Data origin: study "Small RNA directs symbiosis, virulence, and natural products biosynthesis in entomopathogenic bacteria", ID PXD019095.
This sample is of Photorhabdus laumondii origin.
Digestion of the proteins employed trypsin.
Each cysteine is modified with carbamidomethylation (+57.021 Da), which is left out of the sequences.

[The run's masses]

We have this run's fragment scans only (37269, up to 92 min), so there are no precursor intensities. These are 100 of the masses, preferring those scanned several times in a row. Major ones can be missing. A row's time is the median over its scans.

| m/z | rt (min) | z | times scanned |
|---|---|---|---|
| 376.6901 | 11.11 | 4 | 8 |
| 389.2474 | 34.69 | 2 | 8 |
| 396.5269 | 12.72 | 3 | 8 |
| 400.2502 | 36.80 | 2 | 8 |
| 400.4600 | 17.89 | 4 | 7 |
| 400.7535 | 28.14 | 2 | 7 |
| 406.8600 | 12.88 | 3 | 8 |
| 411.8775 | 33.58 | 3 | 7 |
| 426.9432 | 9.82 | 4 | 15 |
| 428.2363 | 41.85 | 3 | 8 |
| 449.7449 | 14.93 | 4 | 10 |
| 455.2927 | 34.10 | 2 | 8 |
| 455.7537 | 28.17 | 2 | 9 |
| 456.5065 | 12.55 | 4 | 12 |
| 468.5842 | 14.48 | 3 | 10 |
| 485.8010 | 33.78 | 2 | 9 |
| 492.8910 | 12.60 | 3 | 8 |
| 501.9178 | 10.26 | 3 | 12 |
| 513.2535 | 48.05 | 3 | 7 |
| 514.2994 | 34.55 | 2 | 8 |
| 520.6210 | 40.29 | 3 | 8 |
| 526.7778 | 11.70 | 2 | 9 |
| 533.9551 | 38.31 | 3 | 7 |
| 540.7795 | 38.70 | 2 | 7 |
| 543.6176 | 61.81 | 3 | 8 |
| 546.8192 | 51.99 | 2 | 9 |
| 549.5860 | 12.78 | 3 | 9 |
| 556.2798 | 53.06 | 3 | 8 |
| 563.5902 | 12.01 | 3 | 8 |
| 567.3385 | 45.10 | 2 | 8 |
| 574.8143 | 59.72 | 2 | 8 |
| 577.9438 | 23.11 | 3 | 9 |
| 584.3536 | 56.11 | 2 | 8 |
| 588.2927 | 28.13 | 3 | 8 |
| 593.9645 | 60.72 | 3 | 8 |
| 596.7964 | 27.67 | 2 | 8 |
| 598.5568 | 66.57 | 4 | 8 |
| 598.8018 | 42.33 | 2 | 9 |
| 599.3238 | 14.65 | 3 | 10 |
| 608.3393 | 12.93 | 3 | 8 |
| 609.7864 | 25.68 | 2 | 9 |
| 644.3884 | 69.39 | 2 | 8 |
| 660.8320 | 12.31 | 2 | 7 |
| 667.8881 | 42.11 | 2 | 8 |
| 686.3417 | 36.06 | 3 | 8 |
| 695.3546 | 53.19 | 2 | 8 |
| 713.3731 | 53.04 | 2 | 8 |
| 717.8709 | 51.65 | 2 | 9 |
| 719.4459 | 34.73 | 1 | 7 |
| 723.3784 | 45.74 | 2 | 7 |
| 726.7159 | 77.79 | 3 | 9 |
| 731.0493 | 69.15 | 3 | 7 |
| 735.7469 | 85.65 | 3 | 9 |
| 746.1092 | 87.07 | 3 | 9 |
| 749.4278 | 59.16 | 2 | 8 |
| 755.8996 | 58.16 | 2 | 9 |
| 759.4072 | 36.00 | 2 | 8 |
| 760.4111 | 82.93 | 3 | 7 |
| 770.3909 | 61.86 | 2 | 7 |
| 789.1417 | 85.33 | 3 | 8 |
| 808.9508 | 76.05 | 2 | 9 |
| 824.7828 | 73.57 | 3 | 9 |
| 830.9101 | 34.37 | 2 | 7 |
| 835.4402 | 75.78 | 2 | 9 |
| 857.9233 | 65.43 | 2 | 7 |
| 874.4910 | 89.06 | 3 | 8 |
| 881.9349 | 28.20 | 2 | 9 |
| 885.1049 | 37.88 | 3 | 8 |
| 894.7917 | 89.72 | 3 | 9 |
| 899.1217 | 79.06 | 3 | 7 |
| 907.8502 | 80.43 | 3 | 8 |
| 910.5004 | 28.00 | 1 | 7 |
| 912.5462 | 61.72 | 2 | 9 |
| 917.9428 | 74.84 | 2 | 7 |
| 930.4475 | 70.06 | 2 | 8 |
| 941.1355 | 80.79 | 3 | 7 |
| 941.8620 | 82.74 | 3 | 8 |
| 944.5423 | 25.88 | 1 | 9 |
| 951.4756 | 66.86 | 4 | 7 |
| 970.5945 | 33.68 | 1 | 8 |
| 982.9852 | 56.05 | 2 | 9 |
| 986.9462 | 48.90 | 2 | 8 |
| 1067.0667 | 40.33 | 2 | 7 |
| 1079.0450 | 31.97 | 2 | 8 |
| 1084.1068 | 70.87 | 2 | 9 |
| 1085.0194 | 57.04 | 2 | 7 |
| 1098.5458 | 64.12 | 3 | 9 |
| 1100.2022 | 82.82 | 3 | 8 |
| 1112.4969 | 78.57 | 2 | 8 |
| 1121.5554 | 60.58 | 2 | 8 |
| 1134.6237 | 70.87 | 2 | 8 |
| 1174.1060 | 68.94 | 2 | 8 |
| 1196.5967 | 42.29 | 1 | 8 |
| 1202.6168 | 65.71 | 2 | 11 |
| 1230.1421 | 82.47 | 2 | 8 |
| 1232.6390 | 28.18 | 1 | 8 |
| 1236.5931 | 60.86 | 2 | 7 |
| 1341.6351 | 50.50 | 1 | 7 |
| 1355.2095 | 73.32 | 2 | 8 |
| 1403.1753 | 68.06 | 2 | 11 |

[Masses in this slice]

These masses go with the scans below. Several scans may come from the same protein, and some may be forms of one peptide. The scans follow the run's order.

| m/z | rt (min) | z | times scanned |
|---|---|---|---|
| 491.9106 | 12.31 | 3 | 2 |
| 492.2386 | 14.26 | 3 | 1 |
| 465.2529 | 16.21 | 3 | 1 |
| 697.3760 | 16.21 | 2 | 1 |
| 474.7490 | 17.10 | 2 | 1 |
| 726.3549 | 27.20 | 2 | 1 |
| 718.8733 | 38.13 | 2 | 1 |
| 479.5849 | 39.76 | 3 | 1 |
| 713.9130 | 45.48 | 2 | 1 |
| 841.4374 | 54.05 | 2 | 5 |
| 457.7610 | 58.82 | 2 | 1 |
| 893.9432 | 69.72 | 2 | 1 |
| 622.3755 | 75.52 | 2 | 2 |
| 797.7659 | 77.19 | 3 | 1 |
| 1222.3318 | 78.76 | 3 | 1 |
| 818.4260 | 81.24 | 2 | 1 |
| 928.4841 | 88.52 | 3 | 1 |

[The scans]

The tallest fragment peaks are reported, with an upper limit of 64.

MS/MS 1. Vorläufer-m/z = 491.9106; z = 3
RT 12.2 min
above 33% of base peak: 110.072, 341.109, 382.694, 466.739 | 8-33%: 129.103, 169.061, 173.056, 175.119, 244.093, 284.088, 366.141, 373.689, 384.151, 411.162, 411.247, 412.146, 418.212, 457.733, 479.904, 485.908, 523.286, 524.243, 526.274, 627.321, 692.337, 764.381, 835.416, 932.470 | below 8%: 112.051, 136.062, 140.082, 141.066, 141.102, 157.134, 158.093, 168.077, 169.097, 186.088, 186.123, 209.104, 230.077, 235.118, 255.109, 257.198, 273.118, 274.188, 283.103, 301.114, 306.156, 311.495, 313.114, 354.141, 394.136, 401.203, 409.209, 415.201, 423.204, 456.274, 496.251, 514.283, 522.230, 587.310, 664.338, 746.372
Leading candidate: QGDGAIPAHTDHVR
ID confidence: confident
Protein: Peptidyl-prolyl cis-trans isomerase (GPY51_13550, A0A6L9JM11)
Assigned peaks: 110.07: imm H, 141.10: int PA-CO, 158.09: a2, 168.08: b2-H2O, 169.06: b2-NH3, 169.10: int PA, 173.06: int GD, 175.12: y1, 186.09: b2, 209.10: int AH, 230.08: int GDG, 244.09: int DGA, 273.12: a3, 274.19: y2, 283.10: b3-H2O, 284.09: b3-NH3, 301.11: b3, 306.16: int PAH, 341.11: b4-NH3, 354.14: int HTD, 373.69: y6-H2O^2+, 382.69: y6^2+, 409.21: y7-H2O^2+, 411.16: b5-H2O, 411.25: y3, 412.15: b5-NH3, 415.20: b9-H2O^2+, 418.21: y7^2+, 457.73: y8-H2O^2+, 466.74: y8^2+, 485.91: precursor-H2O^3+, 522.23: int PAHTD, 523.29: y9^2+, 524.24: b6-H2O, 526.27: y4, 587.31: y11^2+, 627.32: y5, 692.34: b8-H2O, 746.37: y6-H2O, 764.38: y6, 835.42: y7, 932.47: y8

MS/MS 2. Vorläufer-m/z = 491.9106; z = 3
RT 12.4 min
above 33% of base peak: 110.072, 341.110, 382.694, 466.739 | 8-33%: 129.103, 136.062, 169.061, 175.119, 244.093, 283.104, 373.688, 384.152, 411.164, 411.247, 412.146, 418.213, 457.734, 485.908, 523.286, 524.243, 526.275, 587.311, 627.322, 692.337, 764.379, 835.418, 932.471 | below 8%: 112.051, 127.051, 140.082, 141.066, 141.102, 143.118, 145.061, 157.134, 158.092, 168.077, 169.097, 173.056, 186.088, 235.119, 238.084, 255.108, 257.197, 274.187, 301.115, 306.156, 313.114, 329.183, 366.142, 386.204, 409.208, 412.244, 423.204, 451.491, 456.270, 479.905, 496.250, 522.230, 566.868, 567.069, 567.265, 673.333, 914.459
The same precursor as scan 1 and at about the same time. The peaks in common include that scan's y6, y6^2+, y7, y7^2+, y8, y8^2+, y9^2+ and y11^2+.
Leading candidate: QGDGAIPAHTDHVR
ID confidence: confident
Protein: Peptidyl-prolyl cis-trans isomerase (GPY51_13550, A0A6L9JM11)
Assigned peaks: 110.07: imm H, 141.10: int PA-CO, 145.06: int GD-CO, 158.09: a2, 168.08: b2-H2O, 169.06: b2-NH3, 169.10: int PA, 173.06: int GD, 175.12: y1, 186.09: b2, 244.09: int DGA, 274.19: y2, 283.10: b3-H2O, 301.12: b3, 306.16: int PAH, 341.11: b4-NH3, 373.69: y6-H2O^2+, 382.69: y6^2+, 409.21: y7-H2O^2+, 411.16: b5-H2O, 411.25: y3, 412.15: b5-NH3, 412.24: y3 M+1, 418.21: y7^2+, 457.73: y8-H2O^2+, 466.74: y8^2+, 485.91: precursor-H2O^3+, 522.23: int PAHTD, 523.29: y9^2+, 524.24: b6-H2O, 526.28: y4, 587.31: y11^2+, 627.32: y5, 673.33: y13^2+, 692.34: b8-H2O, 764.38: y6, 835.42: y7, 914.46: y8-H2O, 932.47: y8

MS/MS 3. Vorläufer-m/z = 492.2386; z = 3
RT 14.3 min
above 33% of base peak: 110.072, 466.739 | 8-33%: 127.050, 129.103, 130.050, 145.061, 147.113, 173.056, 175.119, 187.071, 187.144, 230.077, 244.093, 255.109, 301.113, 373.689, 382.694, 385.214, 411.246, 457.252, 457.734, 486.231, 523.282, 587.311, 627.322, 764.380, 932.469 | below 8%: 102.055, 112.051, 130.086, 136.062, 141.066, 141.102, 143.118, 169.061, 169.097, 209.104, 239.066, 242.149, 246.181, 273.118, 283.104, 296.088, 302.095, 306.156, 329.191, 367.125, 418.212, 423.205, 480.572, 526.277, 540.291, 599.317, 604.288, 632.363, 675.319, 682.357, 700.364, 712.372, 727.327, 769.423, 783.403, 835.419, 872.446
Leading candidate: Q(+0.98)GDGAIPAHTDHVR
ID confidence: tentative
Protein: Peptidyl-prolyl cis-trans isomerase (GPY51_13550, A0A6L9JM11), if the peptide is right
Assigned peaks: 102.06: a1, 110.07: imm H, 141.10: int PA-CO, 145.06: int GD-CO, 169.06: b2-H2O, 169.10: int PA, 173.06: int GD, 175.12: y1, 187.07: b2, 209.10: int AH, 230.08: int GDG, 242.15: int GAI, 244.09: int DGA, 301.11: int GDGA, 302.10: b3, 306.16: int PAH, 373.69: y6-H2O^2+, 382.69: y6^2+, 411.25: y3, 418.21: y7^2+, 457.73: y8-H2O^2+, 466.74: y8^2+, 486.23: precursor-H2O^3+, 523.28: y9^2+, 526.28: y4, 587.31: y11^2+, 627.32: y5, 764.38: y6, 835.42: y7, 932.47: y8

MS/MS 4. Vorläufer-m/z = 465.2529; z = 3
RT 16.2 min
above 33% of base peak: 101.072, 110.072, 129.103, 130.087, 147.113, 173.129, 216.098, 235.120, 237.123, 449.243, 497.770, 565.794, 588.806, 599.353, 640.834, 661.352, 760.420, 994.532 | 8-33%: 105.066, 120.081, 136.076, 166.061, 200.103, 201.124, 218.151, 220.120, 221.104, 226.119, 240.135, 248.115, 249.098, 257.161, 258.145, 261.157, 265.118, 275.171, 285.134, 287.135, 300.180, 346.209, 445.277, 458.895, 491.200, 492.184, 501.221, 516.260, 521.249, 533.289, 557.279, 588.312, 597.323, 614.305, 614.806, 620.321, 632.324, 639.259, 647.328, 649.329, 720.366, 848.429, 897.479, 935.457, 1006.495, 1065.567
Leading candidate: ISQAPHVSEVAQK
ID confidence: confident
Protein: D-2-hydroxyglutarate dehydrogenase (GPY51_01965, A0A6L9JFB9)
Assigned peaks: 101.07: imm Q, 110.07: imm H, 129.10: y1-H2O, 130.09: y1-NH3, 147.11: y1, 173.13: a2, 200.10: int QA, 201.12: b2, 216.10: int SQ, 235.12: int PH, 257.16: y2-H2O, 258.15: y2-NH3, 275.17: y2, 287.14: int SQA, 346.21: y3, 445.28: y4, 449.24: y8^2+, 497.77: y9^2+, 516.26: b10-NH3^2+, 533.29: y10^2+, 588.31: y11-H2O^2+, 588.81: y11-NH3^2+, 597.32: y11^2+, 632.32: y12-NH3^2+, 640.83: y12^2+, 649.33: int PHVSEV, 661.35: y6, 760.42: y7, 897.48: y8, 994.53: y9, 1065.57: y10

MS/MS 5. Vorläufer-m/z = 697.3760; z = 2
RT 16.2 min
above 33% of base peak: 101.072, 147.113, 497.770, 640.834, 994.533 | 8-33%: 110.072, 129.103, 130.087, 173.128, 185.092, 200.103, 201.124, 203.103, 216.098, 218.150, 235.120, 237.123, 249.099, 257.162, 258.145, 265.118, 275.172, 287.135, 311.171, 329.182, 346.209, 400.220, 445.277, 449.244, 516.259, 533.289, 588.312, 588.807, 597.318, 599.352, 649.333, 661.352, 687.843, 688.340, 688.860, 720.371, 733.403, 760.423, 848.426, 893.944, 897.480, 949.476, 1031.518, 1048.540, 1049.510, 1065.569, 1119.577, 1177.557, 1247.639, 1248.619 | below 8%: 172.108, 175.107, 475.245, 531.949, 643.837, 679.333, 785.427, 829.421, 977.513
The same neutral mass as scan 4, at another charge and at about the same time. Recurring here: scan 4's y8, y8^2+, y9, y9^2+, y10, y10^2+, y11^2+ and y12^2+.
Leading candidate: ISQAPHVSEVAQK
ID confidence: confident
Protein: D-2-hydroxyglutarate dehydrogenase (GPY51_01965, A0A6L9JFB9)
Assigned peaks: 101.07: imm Q, 110.07: imm H, 129.10: y1-H2O, 130.09: y1-NH3, 147.11: y1, 172.11: int QA-CO, 173.13: a2, 200.10: int QA, 201.12: b2, 216.10: int SQ, 235.12: int PH, 257.16: y2-H2O, 258.15: y2-NH3, 275.17: y2, 287.14: int SQA, 311.17: b3-H2O, 329.18: b3, 346.21: y3, 400.22: b4, 445.28: y4, 449.24: y8^2+, 475.25: b9^2+, 497.77: y9^2+, 516.26: b10-NH3^2+, 533.29: y10^2+, 588.31: y11-H2O^2+, 588.81: y11-NH3^2+, 597.32: y11^2+, 640.83: y12^2+, 649.33: int PHVSEV, 661.35: y6, 688.86: precursor-NH3^2+, 733.40: b7, 760.42: y7, 897.48: y8, 949.48: b9, 977.51: y9-NH3, 994.53: y9, 1031.52: b10-NH3, 1048.54: b10, 1065.57: y10, 1119.58: b11, 1247.64: b12

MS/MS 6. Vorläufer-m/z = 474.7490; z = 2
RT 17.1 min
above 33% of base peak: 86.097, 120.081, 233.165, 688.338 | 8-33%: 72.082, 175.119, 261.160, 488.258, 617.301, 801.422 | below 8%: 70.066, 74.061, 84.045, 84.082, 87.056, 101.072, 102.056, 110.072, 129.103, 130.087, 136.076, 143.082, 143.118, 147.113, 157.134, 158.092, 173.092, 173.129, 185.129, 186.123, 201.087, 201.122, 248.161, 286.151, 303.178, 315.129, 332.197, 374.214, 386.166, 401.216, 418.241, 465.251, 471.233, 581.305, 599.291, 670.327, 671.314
Leading candidate: FLAENAQR
ID confidence: confident
Protein: Peptidyl-prolyl cis-trans isomerase (GPY51_13550, A0A6L9JM11)
Assigned peaks: 84.05: imm E-H2O, 86.10: imm L/I, 87.06: imm N, 101.07: imm Q, 102.06: imm E, 120.08: imm F, 157.13: int LA-CO, 158.09: y1-NH3, 173.09: int AE-CO, 175.12: y1, 185.13: int LA, 201.09: int AE, 233.17: a2, 261.16: b2, 286.15: y2-NH3, 303.18: y2, 315.13: int AEN, 332.20: b3, 374.21: y3, 386.17: int AENA, 401.22: y7^2+, 471.23: y4-NH3, 488.26: y4, 599.29: y5-H2O, 617.30: y5, 670.33: y6-H2O, 671.31: y6-NH3, 688.34: y6, 801.42: y7

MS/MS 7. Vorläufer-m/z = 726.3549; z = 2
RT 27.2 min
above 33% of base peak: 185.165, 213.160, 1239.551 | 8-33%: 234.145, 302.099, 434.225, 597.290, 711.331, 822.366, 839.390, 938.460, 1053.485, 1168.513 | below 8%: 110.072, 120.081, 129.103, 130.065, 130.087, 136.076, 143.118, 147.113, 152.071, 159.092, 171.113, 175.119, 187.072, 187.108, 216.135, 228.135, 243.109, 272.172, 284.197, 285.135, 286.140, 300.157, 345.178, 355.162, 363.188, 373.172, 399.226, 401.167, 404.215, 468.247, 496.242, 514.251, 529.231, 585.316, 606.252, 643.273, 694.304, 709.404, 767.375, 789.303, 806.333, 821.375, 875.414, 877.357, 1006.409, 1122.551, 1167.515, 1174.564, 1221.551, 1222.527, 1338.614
Leading candidate: LVADDVQNYAESK
ID confidence: confident
Protein: Lipopolysaccharide export system protein LptC (lptC, A0A6L9JR91)
Assigned peaks: 129.10: y1-H2O, 130.09: y1-NH3, 136.08: imm Y, 143.12: int VA-CO, 147.11: y1, 171.11: int VA, 185.17: a2, 187.07: int AD, 213.16: b2, 216.14: y2-H2O, 228.14: int VQ, 234.15: y2, 243.11: int QN, 284.20: b3, 286.14: int VAD, 302.10: int ADD, 345.18: y3-H2O, 363.19: y3, 399.23: b4, 401.17: int VADD, 434.23: y4, 496.24: b5-H2O, 514.25: b5, 597.29: y5, 694.30: y6-NH3, 711.33: y6, 821.38: y7-H2O, 822.37: y7-NH3, 839.39: y7, 938.46: y8, 1053.49: y9, 1168.51: y10, 1222.53: y11-NH3, 1239.55: y11, 1338.61: y12

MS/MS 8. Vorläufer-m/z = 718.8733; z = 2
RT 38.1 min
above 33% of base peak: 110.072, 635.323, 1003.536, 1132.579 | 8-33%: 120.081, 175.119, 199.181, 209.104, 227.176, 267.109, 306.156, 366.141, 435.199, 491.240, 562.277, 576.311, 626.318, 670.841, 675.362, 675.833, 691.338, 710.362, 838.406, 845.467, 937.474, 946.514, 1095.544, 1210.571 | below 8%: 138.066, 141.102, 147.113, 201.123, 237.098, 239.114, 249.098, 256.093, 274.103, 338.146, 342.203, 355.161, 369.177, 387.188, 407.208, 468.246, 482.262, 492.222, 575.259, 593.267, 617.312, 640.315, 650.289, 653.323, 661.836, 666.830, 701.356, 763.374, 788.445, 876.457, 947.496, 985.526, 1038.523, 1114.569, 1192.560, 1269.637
Leading candidate: LIDGTVFDSSVQR
ID confidence: confident
Protein: Peptidyl-prolyl cis-trans isomerase (GPY51_13550, A0A6L9JM11)
Assigned peaks: 120.08: imm F, 175.12: y1, 199.18: a2, 227.18: b2, 256.09: int DGT-H2O, 274.10: int DGT, 342.20: b3, 387.19: int IDGT, 482.26: b5-H2O, 576.31: y5, 653.32: y12-H2O^2+, 691.34: y6, 710.36: precursor-NH3^2+, 838.41: y7, 937.47: y8, 1038.52: y9, 1095.54: y10, 1192.56: y11-H2O, 1210.57: y11

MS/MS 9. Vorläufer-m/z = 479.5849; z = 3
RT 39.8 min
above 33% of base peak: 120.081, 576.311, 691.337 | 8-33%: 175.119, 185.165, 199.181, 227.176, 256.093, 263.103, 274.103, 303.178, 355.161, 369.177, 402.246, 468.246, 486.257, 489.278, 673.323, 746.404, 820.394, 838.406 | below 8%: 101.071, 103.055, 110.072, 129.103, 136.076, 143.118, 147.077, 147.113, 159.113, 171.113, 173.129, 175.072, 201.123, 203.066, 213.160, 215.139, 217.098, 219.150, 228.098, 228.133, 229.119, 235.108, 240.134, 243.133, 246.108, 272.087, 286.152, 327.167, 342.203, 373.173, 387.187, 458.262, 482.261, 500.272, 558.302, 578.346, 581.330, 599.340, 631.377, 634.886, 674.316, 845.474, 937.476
Same neutral mass as scan 8, at another charge, but 2 min later. Recurring here: that scan's b2, b3, y1, y5, y6, y7 and y8.
Leading candidate: LIDGTVFDSSVQR
ID confidence: confident
Protein: Peptidyl-prolyl cis-trans isomerase (GPY51_13550, A0A6L9JM11)
Assigned peaks: 101.07: imm Q, 120.08: imm F, 147.08: int SS-CO, 173.13: int TV-CO, 175.07: int SS, 175.12: y1, 199.18: a2, 201.12: int TV, 203.07: int DS, 227.18: b2, 228.13: int VQ, 229.12: int ID, 235.11: int FD-CO, 256.09: int DGT-H2O, 263.10: int FD, 274.10: int DGT, 286.15: y2-NH3, 303.18: y2, 342.20: b3, 373.17: int DGTV, 387.19: int IDGT, 402.25: y3, 482.26: b5-H2O, 489.28: y4, 500.27: b5, 558.30: y5-H2O, 576.31: y5, 581.33: b6-H2O, 599.34: b6, 673.32: y6-H2O, 674.32: y6-NH3, 691.34: y6, 746.40: b7, 820.39: y7-H2O, 838.41: y7, 937.48: y8

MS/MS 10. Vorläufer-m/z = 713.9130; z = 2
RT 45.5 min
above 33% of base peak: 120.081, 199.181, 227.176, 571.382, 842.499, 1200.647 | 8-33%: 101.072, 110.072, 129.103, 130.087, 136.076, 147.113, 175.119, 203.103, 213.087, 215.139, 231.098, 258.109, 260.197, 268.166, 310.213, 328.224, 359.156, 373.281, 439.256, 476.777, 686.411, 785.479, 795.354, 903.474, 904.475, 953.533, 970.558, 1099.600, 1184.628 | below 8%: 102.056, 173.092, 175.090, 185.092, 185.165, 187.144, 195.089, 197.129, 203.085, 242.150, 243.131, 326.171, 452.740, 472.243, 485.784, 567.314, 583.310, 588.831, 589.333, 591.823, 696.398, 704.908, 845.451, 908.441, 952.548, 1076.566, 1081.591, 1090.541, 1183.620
Leading candidate: LLTEQGVDPTLLK
ID confidence: confident
Protein: D-2-hydroxyglutarate dehydrogenase (GPY51_01965, A0A6L9JFB9)
Assigned peaks: 101.07: imm Q, 102.06: imm E, 129.10: y1-H2O, 130.09: y1-NH3, 147.11: y1, 185.09: int DP-CO, 187.14: int LT-CO, 197.13: int LT-H2O, 199.18: a2, 203.10: int TE-CO, 213.09: int DP, 215.14: int LT, 227.18: b2, 231.10: int TE, 258.11: int EQ, 260.20: y2, 310.21: b3-H2O, 328.22: b3, 359.16: int TEQ, 373.28: y3, 439.26: b4-H2O, 472.24: int LTEQ, 476.78: y9-H2O^2+, 485.78: y9^2+, 567.31: b5-H2O, 571.38: y5, 591.82: y11-H2O^2+, 686.41: y6, 704.91: precursor-H2O^2+, 785.48: y7, 842.50: y8, 952.55: y9-H2O, 953.53: y9-NH3, 970.56: y9, 1081.59: y10-H2O, 1099.60: y10, 1183.62: y11-NH3, 1200.65: y11

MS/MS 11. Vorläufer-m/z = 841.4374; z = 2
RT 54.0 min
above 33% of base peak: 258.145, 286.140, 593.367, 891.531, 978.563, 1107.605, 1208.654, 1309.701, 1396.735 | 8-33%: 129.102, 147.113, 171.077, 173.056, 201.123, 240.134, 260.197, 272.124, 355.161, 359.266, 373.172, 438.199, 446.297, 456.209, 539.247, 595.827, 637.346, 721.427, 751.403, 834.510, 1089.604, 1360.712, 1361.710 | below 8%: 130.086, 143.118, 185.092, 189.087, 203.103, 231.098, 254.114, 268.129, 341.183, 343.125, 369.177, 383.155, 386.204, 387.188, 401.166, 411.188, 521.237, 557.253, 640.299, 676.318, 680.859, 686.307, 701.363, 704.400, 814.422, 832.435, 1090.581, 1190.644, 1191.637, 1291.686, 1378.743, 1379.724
Leading candidate: DGISTTESGLQFSVLK
ID confidence: confident
Protein: Peptidyl-prolyl cis-trans isomerase (GPY51_13550, A0A6L9JM11)
Assigned peaks: 129.10: y1-H2O, 130.09: y1-NH3, 147.11: y1, 171.08: int ST-H2O, 173.06: b2, 185.09: int TT-H2O, 189.09: int ST, 201.12: int IS, 203.10: int TT, 231.10: int TE, 258.15: a3, 260.20: y2, 268.13: b3-H2O, 286.14: b3, 355.16: b4-H2O, 359.27: y3, 373.17: b4, 386.20: int SGLQ, 387.19: int ESGL, 446.30: y4, 456.21: b5-H2O, 557.25: b6-H2O, 593.37: y5, 595.83: y11-H2O^2+, 686.31: b7-H2O, 704.40: y6-NH3, 721.43: y6, 832.44: precursor-H2O^2+, 834.51: y7, 891.53: y8, 978.56: y9, 1089.60: y10-H2O, 1090.58: y10-NH3, 1107.61: y10, 1190.64: y11-H2O, 1191.64: y11-NH3, 1208.65: y11, 1291.69: y12-H2O, 1309.70: y12, 1396.74: y13

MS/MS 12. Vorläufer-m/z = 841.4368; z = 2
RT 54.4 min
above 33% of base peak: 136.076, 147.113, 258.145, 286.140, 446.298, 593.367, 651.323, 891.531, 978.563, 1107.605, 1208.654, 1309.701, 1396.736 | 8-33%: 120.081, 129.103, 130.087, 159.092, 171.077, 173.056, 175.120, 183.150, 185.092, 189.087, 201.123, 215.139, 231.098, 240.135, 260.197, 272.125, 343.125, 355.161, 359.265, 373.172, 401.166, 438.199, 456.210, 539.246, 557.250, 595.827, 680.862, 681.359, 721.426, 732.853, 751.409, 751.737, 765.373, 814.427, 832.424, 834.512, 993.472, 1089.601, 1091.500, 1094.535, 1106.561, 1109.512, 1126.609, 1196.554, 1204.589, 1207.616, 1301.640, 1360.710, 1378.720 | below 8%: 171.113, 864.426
Same precursor as scan 11 and at about the same time. The peaks in common include scan 11's y6, y7, y8, y9, y10, y11, y12 and y13.
Leading candidate: DGISTTESGLQFSVLK
ID confidence: confident
Protein: Peptidyl-prolyl cis-trans isomerase (GPY51_13550, A0A6L9JM11)
Assigned peaks: 120.08: imm F, 129.10: y1-H2O, 130.09: y1-NH3, 147.11: y1, 171.08: int ST-H2O, 171.11: int GI, 173.06: b2, 189.09: int ST, 201.12: int IS, 231.10: int TE, 258.15: a3, 260.20: y2, 286.14: b3, 355.16: b4-H2O, 359.27: y3, 373.17: b4, 446.30: y4, 456.21: b5-H2O, 593.37: y5, 595.83: y11-H2O^2+, 721.43: y6, 832.42: precursor-H2O^2+, 834.51: y7, 891.53: y8, 978.56: y9, 1089.60: y10-H2O, 1107.61: y10, 1208.65: y11, 1309.70: y12, 1378.72: y13-H2O, 1396.74: y13

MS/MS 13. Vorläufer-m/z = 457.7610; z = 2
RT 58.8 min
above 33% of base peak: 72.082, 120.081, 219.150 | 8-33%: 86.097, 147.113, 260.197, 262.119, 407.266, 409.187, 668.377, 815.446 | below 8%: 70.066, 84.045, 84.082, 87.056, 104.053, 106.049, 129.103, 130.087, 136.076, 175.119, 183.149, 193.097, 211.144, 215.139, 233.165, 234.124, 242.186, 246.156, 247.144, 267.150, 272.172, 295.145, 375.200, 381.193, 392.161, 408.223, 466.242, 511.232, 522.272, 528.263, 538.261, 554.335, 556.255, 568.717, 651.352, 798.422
Leading candidate: VFNFFLK
ID confidence: confident
Protein: D-2-hydroxyglutarate dehydrogenase (GPY51_01965, A0A6L9JFB9)
Assigned peaks: 72.08: imm V, 84.08: imm K-NH3, 86.10: imm L/I, 87.06: imm N, 120.08: imm F, 129.10: y1-H2O, 130.09: y1-NH3, 147.11: y1, 219.15: a2, 234.12: int FN-CO, 242.19: y2-H2O, 247.14: b2, 260.20: y2, 262.12: int FN, 267.15: int FF-CO, 295.15: int FF, 407.27: y3, 408.22: y6^2+, 409.19: int FNF, 522.27: int NFFL, 554.34: y4, 556.26: int FNFF, 651.35: y5-NH3, 668.38: y5, 798.42: y6-NH3, 815.45: y6

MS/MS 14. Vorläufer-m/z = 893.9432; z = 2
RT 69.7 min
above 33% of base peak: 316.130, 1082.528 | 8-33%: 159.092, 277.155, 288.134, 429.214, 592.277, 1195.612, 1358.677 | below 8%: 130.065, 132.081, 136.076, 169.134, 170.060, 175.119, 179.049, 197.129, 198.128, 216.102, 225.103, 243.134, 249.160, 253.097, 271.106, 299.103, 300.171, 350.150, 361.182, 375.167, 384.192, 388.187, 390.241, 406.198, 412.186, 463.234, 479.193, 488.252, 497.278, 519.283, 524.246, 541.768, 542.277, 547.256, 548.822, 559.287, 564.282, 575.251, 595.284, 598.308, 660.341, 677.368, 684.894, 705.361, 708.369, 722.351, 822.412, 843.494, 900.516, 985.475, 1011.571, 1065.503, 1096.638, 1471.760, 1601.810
Leading candidate: WELYIPYNLAYGER
ID confidence: confident
Protein: Peptidyl-prolyl cis-trans isomerase (GPY51_13550, A0A6L9JM11)
Assigned peaks: 136.08: imm Y, 159.09: imm W, 175.12: y1, 243.13: int EL, 249.16: int LY-CO, 277.16: int LY, 288.13: a2, 316.13: b2, 361.18: y3, 375.17: int PYN, 388.19: int ELY-H2O, 390.24: int LYI, 406.20: int ELY, 429.21: b3, 488.25: int IPYN, 519.28: int ELYI, 524.25: y4, 541.77: y9^2+, 542.28: y9^2+ M+1, 559.29: int PYNLA, 564.28: a4, 592.28: b4, 595.28: y5, 598.31: y10^2+, 677.37: a5, 705.36: b5, 708.37: y6, 722.35: int PYNLAY, 822.41: y7, 985.48: y8, 1065.50: y9-NH3, 1082.53: y9, 1195.61: y10, 1358.68: y11, 1471.76: y12

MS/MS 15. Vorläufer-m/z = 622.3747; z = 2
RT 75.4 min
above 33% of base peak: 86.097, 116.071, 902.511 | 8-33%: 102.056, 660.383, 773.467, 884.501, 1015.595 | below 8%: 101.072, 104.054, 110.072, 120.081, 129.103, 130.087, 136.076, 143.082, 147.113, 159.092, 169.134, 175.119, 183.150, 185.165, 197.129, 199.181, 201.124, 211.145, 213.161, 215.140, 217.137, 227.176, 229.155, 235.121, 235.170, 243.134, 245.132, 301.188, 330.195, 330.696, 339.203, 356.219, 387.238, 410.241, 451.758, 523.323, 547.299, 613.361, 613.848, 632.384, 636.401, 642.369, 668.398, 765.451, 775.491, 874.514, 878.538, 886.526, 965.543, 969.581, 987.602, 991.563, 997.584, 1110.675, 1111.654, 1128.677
Leading candidate: HPLQALLEIIP
ID confidence: confident
Protein: D-2-hydroxyglutarate dehydrogenase (GPY51_01965, A0A6L9JFB9)
Assigned peaks: 86.10: imm L/I, 101.07: imm Q, 102.06: imm E, 110.07: imm H, 116.07: y1, 199.18: int LL-CO, 211.15: y2-H2O, 215.14: int LE-CO, 227.18: int LL, 229.16: y2, 235.12: b2, 243.13: int LE, 330.20: b3-H2O, 330.70: b6^2+, 339.20: int PLQ, 356.22: int LLE, 387.24: b7^2+, 410.24: int PLQA, 451.76: b8^2+, 523.32: int PLQAL, 547.30: b5, 632.38: a6, 636.40: int PLQALL, 642.37: b6-H2O, 660.38: b6, 773.47: b7, 874.51: a8, 878.54: y8-H2O, 884.50: b8-H2O, 902.51: b8, 987.60: a9, 997.58: b9-H2O, 1015.60: b9, 1110.68: b10-H2O, 1111.65: b10-NH3, 1128.68: b10

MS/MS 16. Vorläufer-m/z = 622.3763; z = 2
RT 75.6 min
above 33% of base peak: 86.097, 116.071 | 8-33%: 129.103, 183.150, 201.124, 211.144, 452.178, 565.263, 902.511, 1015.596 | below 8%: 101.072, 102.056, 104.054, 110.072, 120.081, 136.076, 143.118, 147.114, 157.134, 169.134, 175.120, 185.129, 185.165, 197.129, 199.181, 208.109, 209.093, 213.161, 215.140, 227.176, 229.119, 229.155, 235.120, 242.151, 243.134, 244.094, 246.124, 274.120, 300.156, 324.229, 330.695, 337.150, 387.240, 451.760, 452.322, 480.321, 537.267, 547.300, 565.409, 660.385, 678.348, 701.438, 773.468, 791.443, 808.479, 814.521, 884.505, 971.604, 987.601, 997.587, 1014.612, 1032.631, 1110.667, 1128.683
Same precursor as scan 15 and at about the same time. The peaks in common include that scan's b7, b7^2+, b8, b8^2+, b9, b10, y1 and y2.
Leading candidate: HPLQALLEIIP
ID confidence: confident
Protein: D-2-hydroxyglutarate dehydrogenase (GPY51_01965, A0A6L9JFB9)
Assigned peaks: 86.10: imm L/I, 101.07: imm Q, 102.06: imm E, 110.07: imm H, 116.07: y1, 157.13: int AL-CO, 185.13: int AL, 199.18: int LL-CO, 211.14: y2-H2O, 215.14: int LE-CO, 227.18: int LL, 229.16: y2, 235.12: b2, 242.15: int LQ, 243.13: int LE, 324.23: y3-H2O, 330.70: b6^2+, 387.24: b7^2+, 451.76: b8^2+, 547.30: b5, 660.39: b6, 773.47: b7, 884.51: b8-H2O, 902.51: b8, 987.60: a9, 997.59: b9-H2O, 1015.60: b9, 1110.67: b10-H2O, 1128.68: b10

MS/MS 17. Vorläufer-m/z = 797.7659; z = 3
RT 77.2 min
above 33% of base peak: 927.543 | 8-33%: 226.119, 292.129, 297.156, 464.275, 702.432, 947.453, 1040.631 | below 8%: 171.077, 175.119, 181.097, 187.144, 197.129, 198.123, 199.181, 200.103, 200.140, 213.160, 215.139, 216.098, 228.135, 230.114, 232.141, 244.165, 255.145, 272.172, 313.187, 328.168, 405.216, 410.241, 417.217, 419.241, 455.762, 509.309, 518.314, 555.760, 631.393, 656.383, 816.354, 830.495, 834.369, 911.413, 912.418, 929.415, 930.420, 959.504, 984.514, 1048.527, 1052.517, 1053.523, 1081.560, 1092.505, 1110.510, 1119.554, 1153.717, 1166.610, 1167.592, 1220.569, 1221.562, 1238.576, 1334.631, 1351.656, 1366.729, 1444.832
Leading candidate: LTMATDNSIYQLLPQAIVFPR
ID confidence: confident
Protein: D-2-hydroxyglutarate dehydrogenase (GPY51_01965, A0A6L9JFB9)
Assigned peaks: 175.12: y1, 187.14: a2, 197.13: b2-H2O, 198.12: int PQ-CO, 200.10: int QA, 213.16: int IV, 215.14: b2, 226.12: int PQ, 255.15: y2-NH3, 272.17: y2, 292.13: int YQ, 297.16: int PQA, 313.19: int QAI, 328.17: b3-H2O, 405.22: int IYQ, 410.24: int LPQA, 417.22: b4, 419.24: y3, 455.76: y8-NH3^2+, 464.28: y8^2+, 509.31: int PQAIV, 518.31: y4, 631.39: y5, 656.38: int PQAIVF, 702.43: y6, 816.35: b8-H2O, 830.50: y7, 834.37: b8, 927.54: y8, 930.42: b9-NH3, 947.45: b9, 1040.63: y9, 1092.51: b10-H2O, 1110.51: b10, 1153.72: y10, 1220.57: b11-H2O, 1221.56: b11-H2O M+1, 1238.58: b11, 1334.63: b12-NH3, 1351.66: b12, 1444.83: y12

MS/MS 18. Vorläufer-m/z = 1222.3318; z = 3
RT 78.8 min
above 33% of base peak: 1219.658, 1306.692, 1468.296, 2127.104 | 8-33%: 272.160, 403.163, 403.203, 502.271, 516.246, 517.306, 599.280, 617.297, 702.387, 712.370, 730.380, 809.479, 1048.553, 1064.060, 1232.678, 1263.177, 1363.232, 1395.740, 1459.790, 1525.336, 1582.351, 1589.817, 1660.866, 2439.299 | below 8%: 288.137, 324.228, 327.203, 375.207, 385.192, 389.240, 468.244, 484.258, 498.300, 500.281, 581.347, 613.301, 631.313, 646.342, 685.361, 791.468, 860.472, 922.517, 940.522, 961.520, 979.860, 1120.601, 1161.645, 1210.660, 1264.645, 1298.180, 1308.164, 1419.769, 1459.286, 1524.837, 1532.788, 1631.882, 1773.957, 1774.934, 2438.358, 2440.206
Leading candidate: TIGMVDLPLLSSPTLPQQLAGHYALSTTLEQLEK
ID confidence: fairly confident
Protein: D-2-hydroxyglutarate dehydrogenase (GPY51_01965, A0A6L9JFB9)
Assigned peaks: 272.16: b3, 288.14: int GMV, 324.23: int LPL, 375.21: a4, 385.19: b4-H2O, 389.24: y3, 403.16: int GMVD, 403.20: b4, 484.26: b5-H2O, 498.30: int PLLSS, 502.27: b5, 517.31: y4, 599.28: b6-H2O, 617.30: b6, 646.34: y5, 702.39: a7, 712.37: b7-H2O, 730.38: b7, 860.47: y7, 922.52: b9-H2O, 940.52: b9, 961.52: y8, 1048.55: y9, 1064.06: y19^2+, 1120.60: y20^2+, 1161.65: y10, 1210.66: y22-H2O^2+, 1219.66: y22^2+, 1232.68: y11, 1263.18: y23^2+, 1298.18: y24-NH3^2+, 1306.69: y24^2+, 1363.23: y25^2+, 1395.74: y12, 1419.77: y26^2+, 1459.29: y27-H2O^2+, 1459.79: y27-NH3^2+, 1468.30: y27^2+, 1524.84: y28^2+, 1525.34: y28^2+ M+1, 1532.79: y13, 1582.35: y29^2+, 1589.82: y14, 1631.88: y30^2+, 1660.87: y15, 1773.96: y16, 1774.93: y16 M+1, 2127.10: y19

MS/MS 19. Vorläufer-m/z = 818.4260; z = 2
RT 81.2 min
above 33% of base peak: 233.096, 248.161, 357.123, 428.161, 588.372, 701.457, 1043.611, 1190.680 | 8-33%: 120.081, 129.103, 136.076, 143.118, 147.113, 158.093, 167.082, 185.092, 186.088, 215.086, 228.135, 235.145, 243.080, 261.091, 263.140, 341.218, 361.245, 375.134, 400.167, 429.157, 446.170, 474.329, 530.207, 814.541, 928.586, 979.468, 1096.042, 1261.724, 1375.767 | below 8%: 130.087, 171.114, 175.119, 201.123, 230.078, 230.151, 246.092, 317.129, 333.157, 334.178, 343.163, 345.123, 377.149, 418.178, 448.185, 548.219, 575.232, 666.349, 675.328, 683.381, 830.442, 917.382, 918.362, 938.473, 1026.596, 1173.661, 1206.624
Leading candidate: EMNAFDNILNLLTK
ID confidence: confident
Protein: D-alanyl-lipoteichoic acid biosynthesis protein DltD (GPY51_18265, A0A6L9JV23)
Assigned peaks: 120.08: imm F, 129.10: y1-H2O, 130.09: y1-NH3, 147.11: y1, 158.09: int NA-CO, 186.09: int NA, 228.14: int NI, 230.08: int DN, 230.15: y2-H2O, 233.10: a2, 243.08: b2-H2O, 246.09: int MN, 248.16: y2, 261.09: b2, 317.13: int MNA, 333.16: int NAF, 341.22: int NIL, 343.16: int DNI, 357.12: b3-H2O, 361.25: y3, 375.13: b3, 377.15: int FDN, 418.18: a4, 428.16: b4-H2O, 429.16: b4-H2O M+1, 446.17: b4, 448.19: int NAFD, 474.33: y4, 575.23: b5-H2O, 588.37: y5, 701.46: y6, 814.54: y7, 917.38: b8-H2O, 918.36: b8-NH3, 928.59: y8, 1043.61: y9, 1173.66: y10-NH3, 1190.68: y10, 1261.72: y11, 1375.77: y12

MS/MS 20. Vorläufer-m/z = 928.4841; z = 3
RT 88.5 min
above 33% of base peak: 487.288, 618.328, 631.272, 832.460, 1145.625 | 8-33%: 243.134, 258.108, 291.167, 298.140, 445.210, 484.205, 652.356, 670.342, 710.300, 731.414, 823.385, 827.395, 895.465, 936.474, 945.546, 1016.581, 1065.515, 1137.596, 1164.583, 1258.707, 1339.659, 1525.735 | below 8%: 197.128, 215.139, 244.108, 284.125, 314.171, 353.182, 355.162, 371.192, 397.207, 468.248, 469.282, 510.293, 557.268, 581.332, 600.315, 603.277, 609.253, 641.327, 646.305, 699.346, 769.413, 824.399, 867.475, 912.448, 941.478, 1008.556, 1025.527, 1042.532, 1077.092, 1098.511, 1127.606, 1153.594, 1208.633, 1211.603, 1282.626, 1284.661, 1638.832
Leading candidate: GEPAEFPVN(+0.98)GVIAGWIEALTLMPVGSK
ID confidence: fairly confident
Protein: Peptidyl-prolyl cis-trans isomerase (GPY51_13550, A0A6L9JM11)
Assigned peaks: 197.13: int PV, 215.14: int LT, 243.13: int IE, 244.11: int GW, 284.13: b3, 291.17: y3, 298.14: int EPA, 314.17: int IEA, 355.16: b4, 371.19: int VN(+0.98)GV, 445.21: int PAEF, 468.25: int PVN(+0.98)GV, 469.28: y5-H2O, 484.21: b5, 487.29: y5, 581.33: int PVN(+0.98)GVI, 600.32: y6-H2O, 603.28: a6, 618.33: y6, 631.27: b6, 641.33: int PAEFPV, 731.41: y7, 827.40: b8, 832.46: y8, 945.55: y9, 1016.58: y10, 1077.09: y21^2+, 1098.51: b11, 1127.61: y11-H2O, 1145.63: y11, 1211.60: b12, 1258.71: y12, 1282.63: b13, 1339.66: b14, 1525.74: b15, 1638.83: b16

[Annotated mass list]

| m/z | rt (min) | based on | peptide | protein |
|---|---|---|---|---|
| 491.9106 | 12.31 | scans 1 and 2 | QGDGAIPAHTDHVR | Peptidyl-prolyl cis-trans isomerase (A0A6L9JM11) |
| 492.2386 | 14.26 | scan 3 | Q(+0.98)GDGAIPAHTDHVR (only a guess) | Peptidyl-prolyl cis-trans isomerase (A0A6L9JM11), if the peptide is right |
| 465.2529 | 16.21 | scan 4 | ISQAPHVSEVAQK | D-2-hydroxyglutarate dehydrogenase (A0A6L9JFB9) |
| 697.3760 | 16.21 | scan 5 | ISQAPHVSEVAQK | D-2-hydroxyglutarate dehydrogenase (A0A6L9JFB9) |
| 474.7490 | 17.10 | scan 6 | FLAENAQR | Peptidyl-prolyl cis-trans isomerase (A0A6L9JM11) |
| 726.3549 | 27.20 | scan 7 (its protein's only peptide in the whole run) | LVADDVQNYAESK | lptC (rests on one peptide) |
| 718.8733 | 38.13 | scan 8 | LIDGTVFDSSVQR | Peptidyl-prolyl cis-trans isomerase (A0A6L9JM11) |
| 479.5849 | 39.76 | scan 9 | LIDGTVFDSSVQR | Peptidyl-prolyl cis-trans isomerase (A0A6L9JM11) |
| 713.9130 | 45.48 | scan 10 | LLTEQGVDPTLLK | D-2-hydroxyglutarate dehydrogenase (A0A6L9JFB9) |
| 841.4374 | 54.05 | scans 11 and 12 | DGISTTESGLQFSVLK | Peptidyl-prolyl cis-trans isomerase (A0A6L9JM11) |
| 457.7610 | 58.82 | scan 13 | VFNFFLK | D-2-hydroxyglutarate dehydrogenase (A0A6L9JFB9) |
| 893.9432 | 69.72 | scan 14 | WELYIPYNLAYGER | Peptidyl-prolyl cis-trans isomerase (A0A6L9JM11) |
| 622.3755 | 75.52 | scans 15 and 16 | HPLQALLEIIP | D-2-hydroxyglutarate dehydrogenase (A0A6L9JFB9) |
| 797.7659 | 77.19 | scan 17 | LTMATDNSIYQLLPQAIVFPR | D-2-hydroxyglutarate dehydrogenase (A0A6L9JFB9) |
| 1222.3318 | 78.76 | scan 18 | TIGMVDLPLLSSPTLPQQLAGHYALSTTLEQLEK | D-2-hydroxyglutarate dehydrogenase (A0A6L9JFB9) |
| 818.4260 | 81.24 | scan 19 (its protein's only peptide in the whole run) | EMNAFDNILNLLTK | D-alanyl-lipoteichoic acid biosynthesis protein DltD (A0A6L9JV23) (rests on one peptide) |
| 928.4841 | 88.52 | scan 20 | GEPAEFPVN(+0.98)GVIAGWIEALTLMPVGSK | Peptidyl-prolyl cis-trans isomerase (A0A6L9JM11) |

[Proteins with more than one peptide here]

- Scans 1, 2, 6, 8, 9, 11, 12, 14 and 20: 6 peptides of Peptidyl-prolyl cis-trans isomerase (GPY51_13550, A0A6L9JM11). These scans cover residues 87-124 and 131-184 of its 206 residues. Scan 3 may belong here too.
- Scans 4, 5, 10, 13, 15, 16, 17 and 18: 6 peptides of D-2-hydroxyglutarate dehydrogenase (GPY51_01965, A0A6L9JFB9). These scans cover residues 5-17, 39-59, 620-632, 729-735, 746-779 and 1009-1019 of its 1019 residues.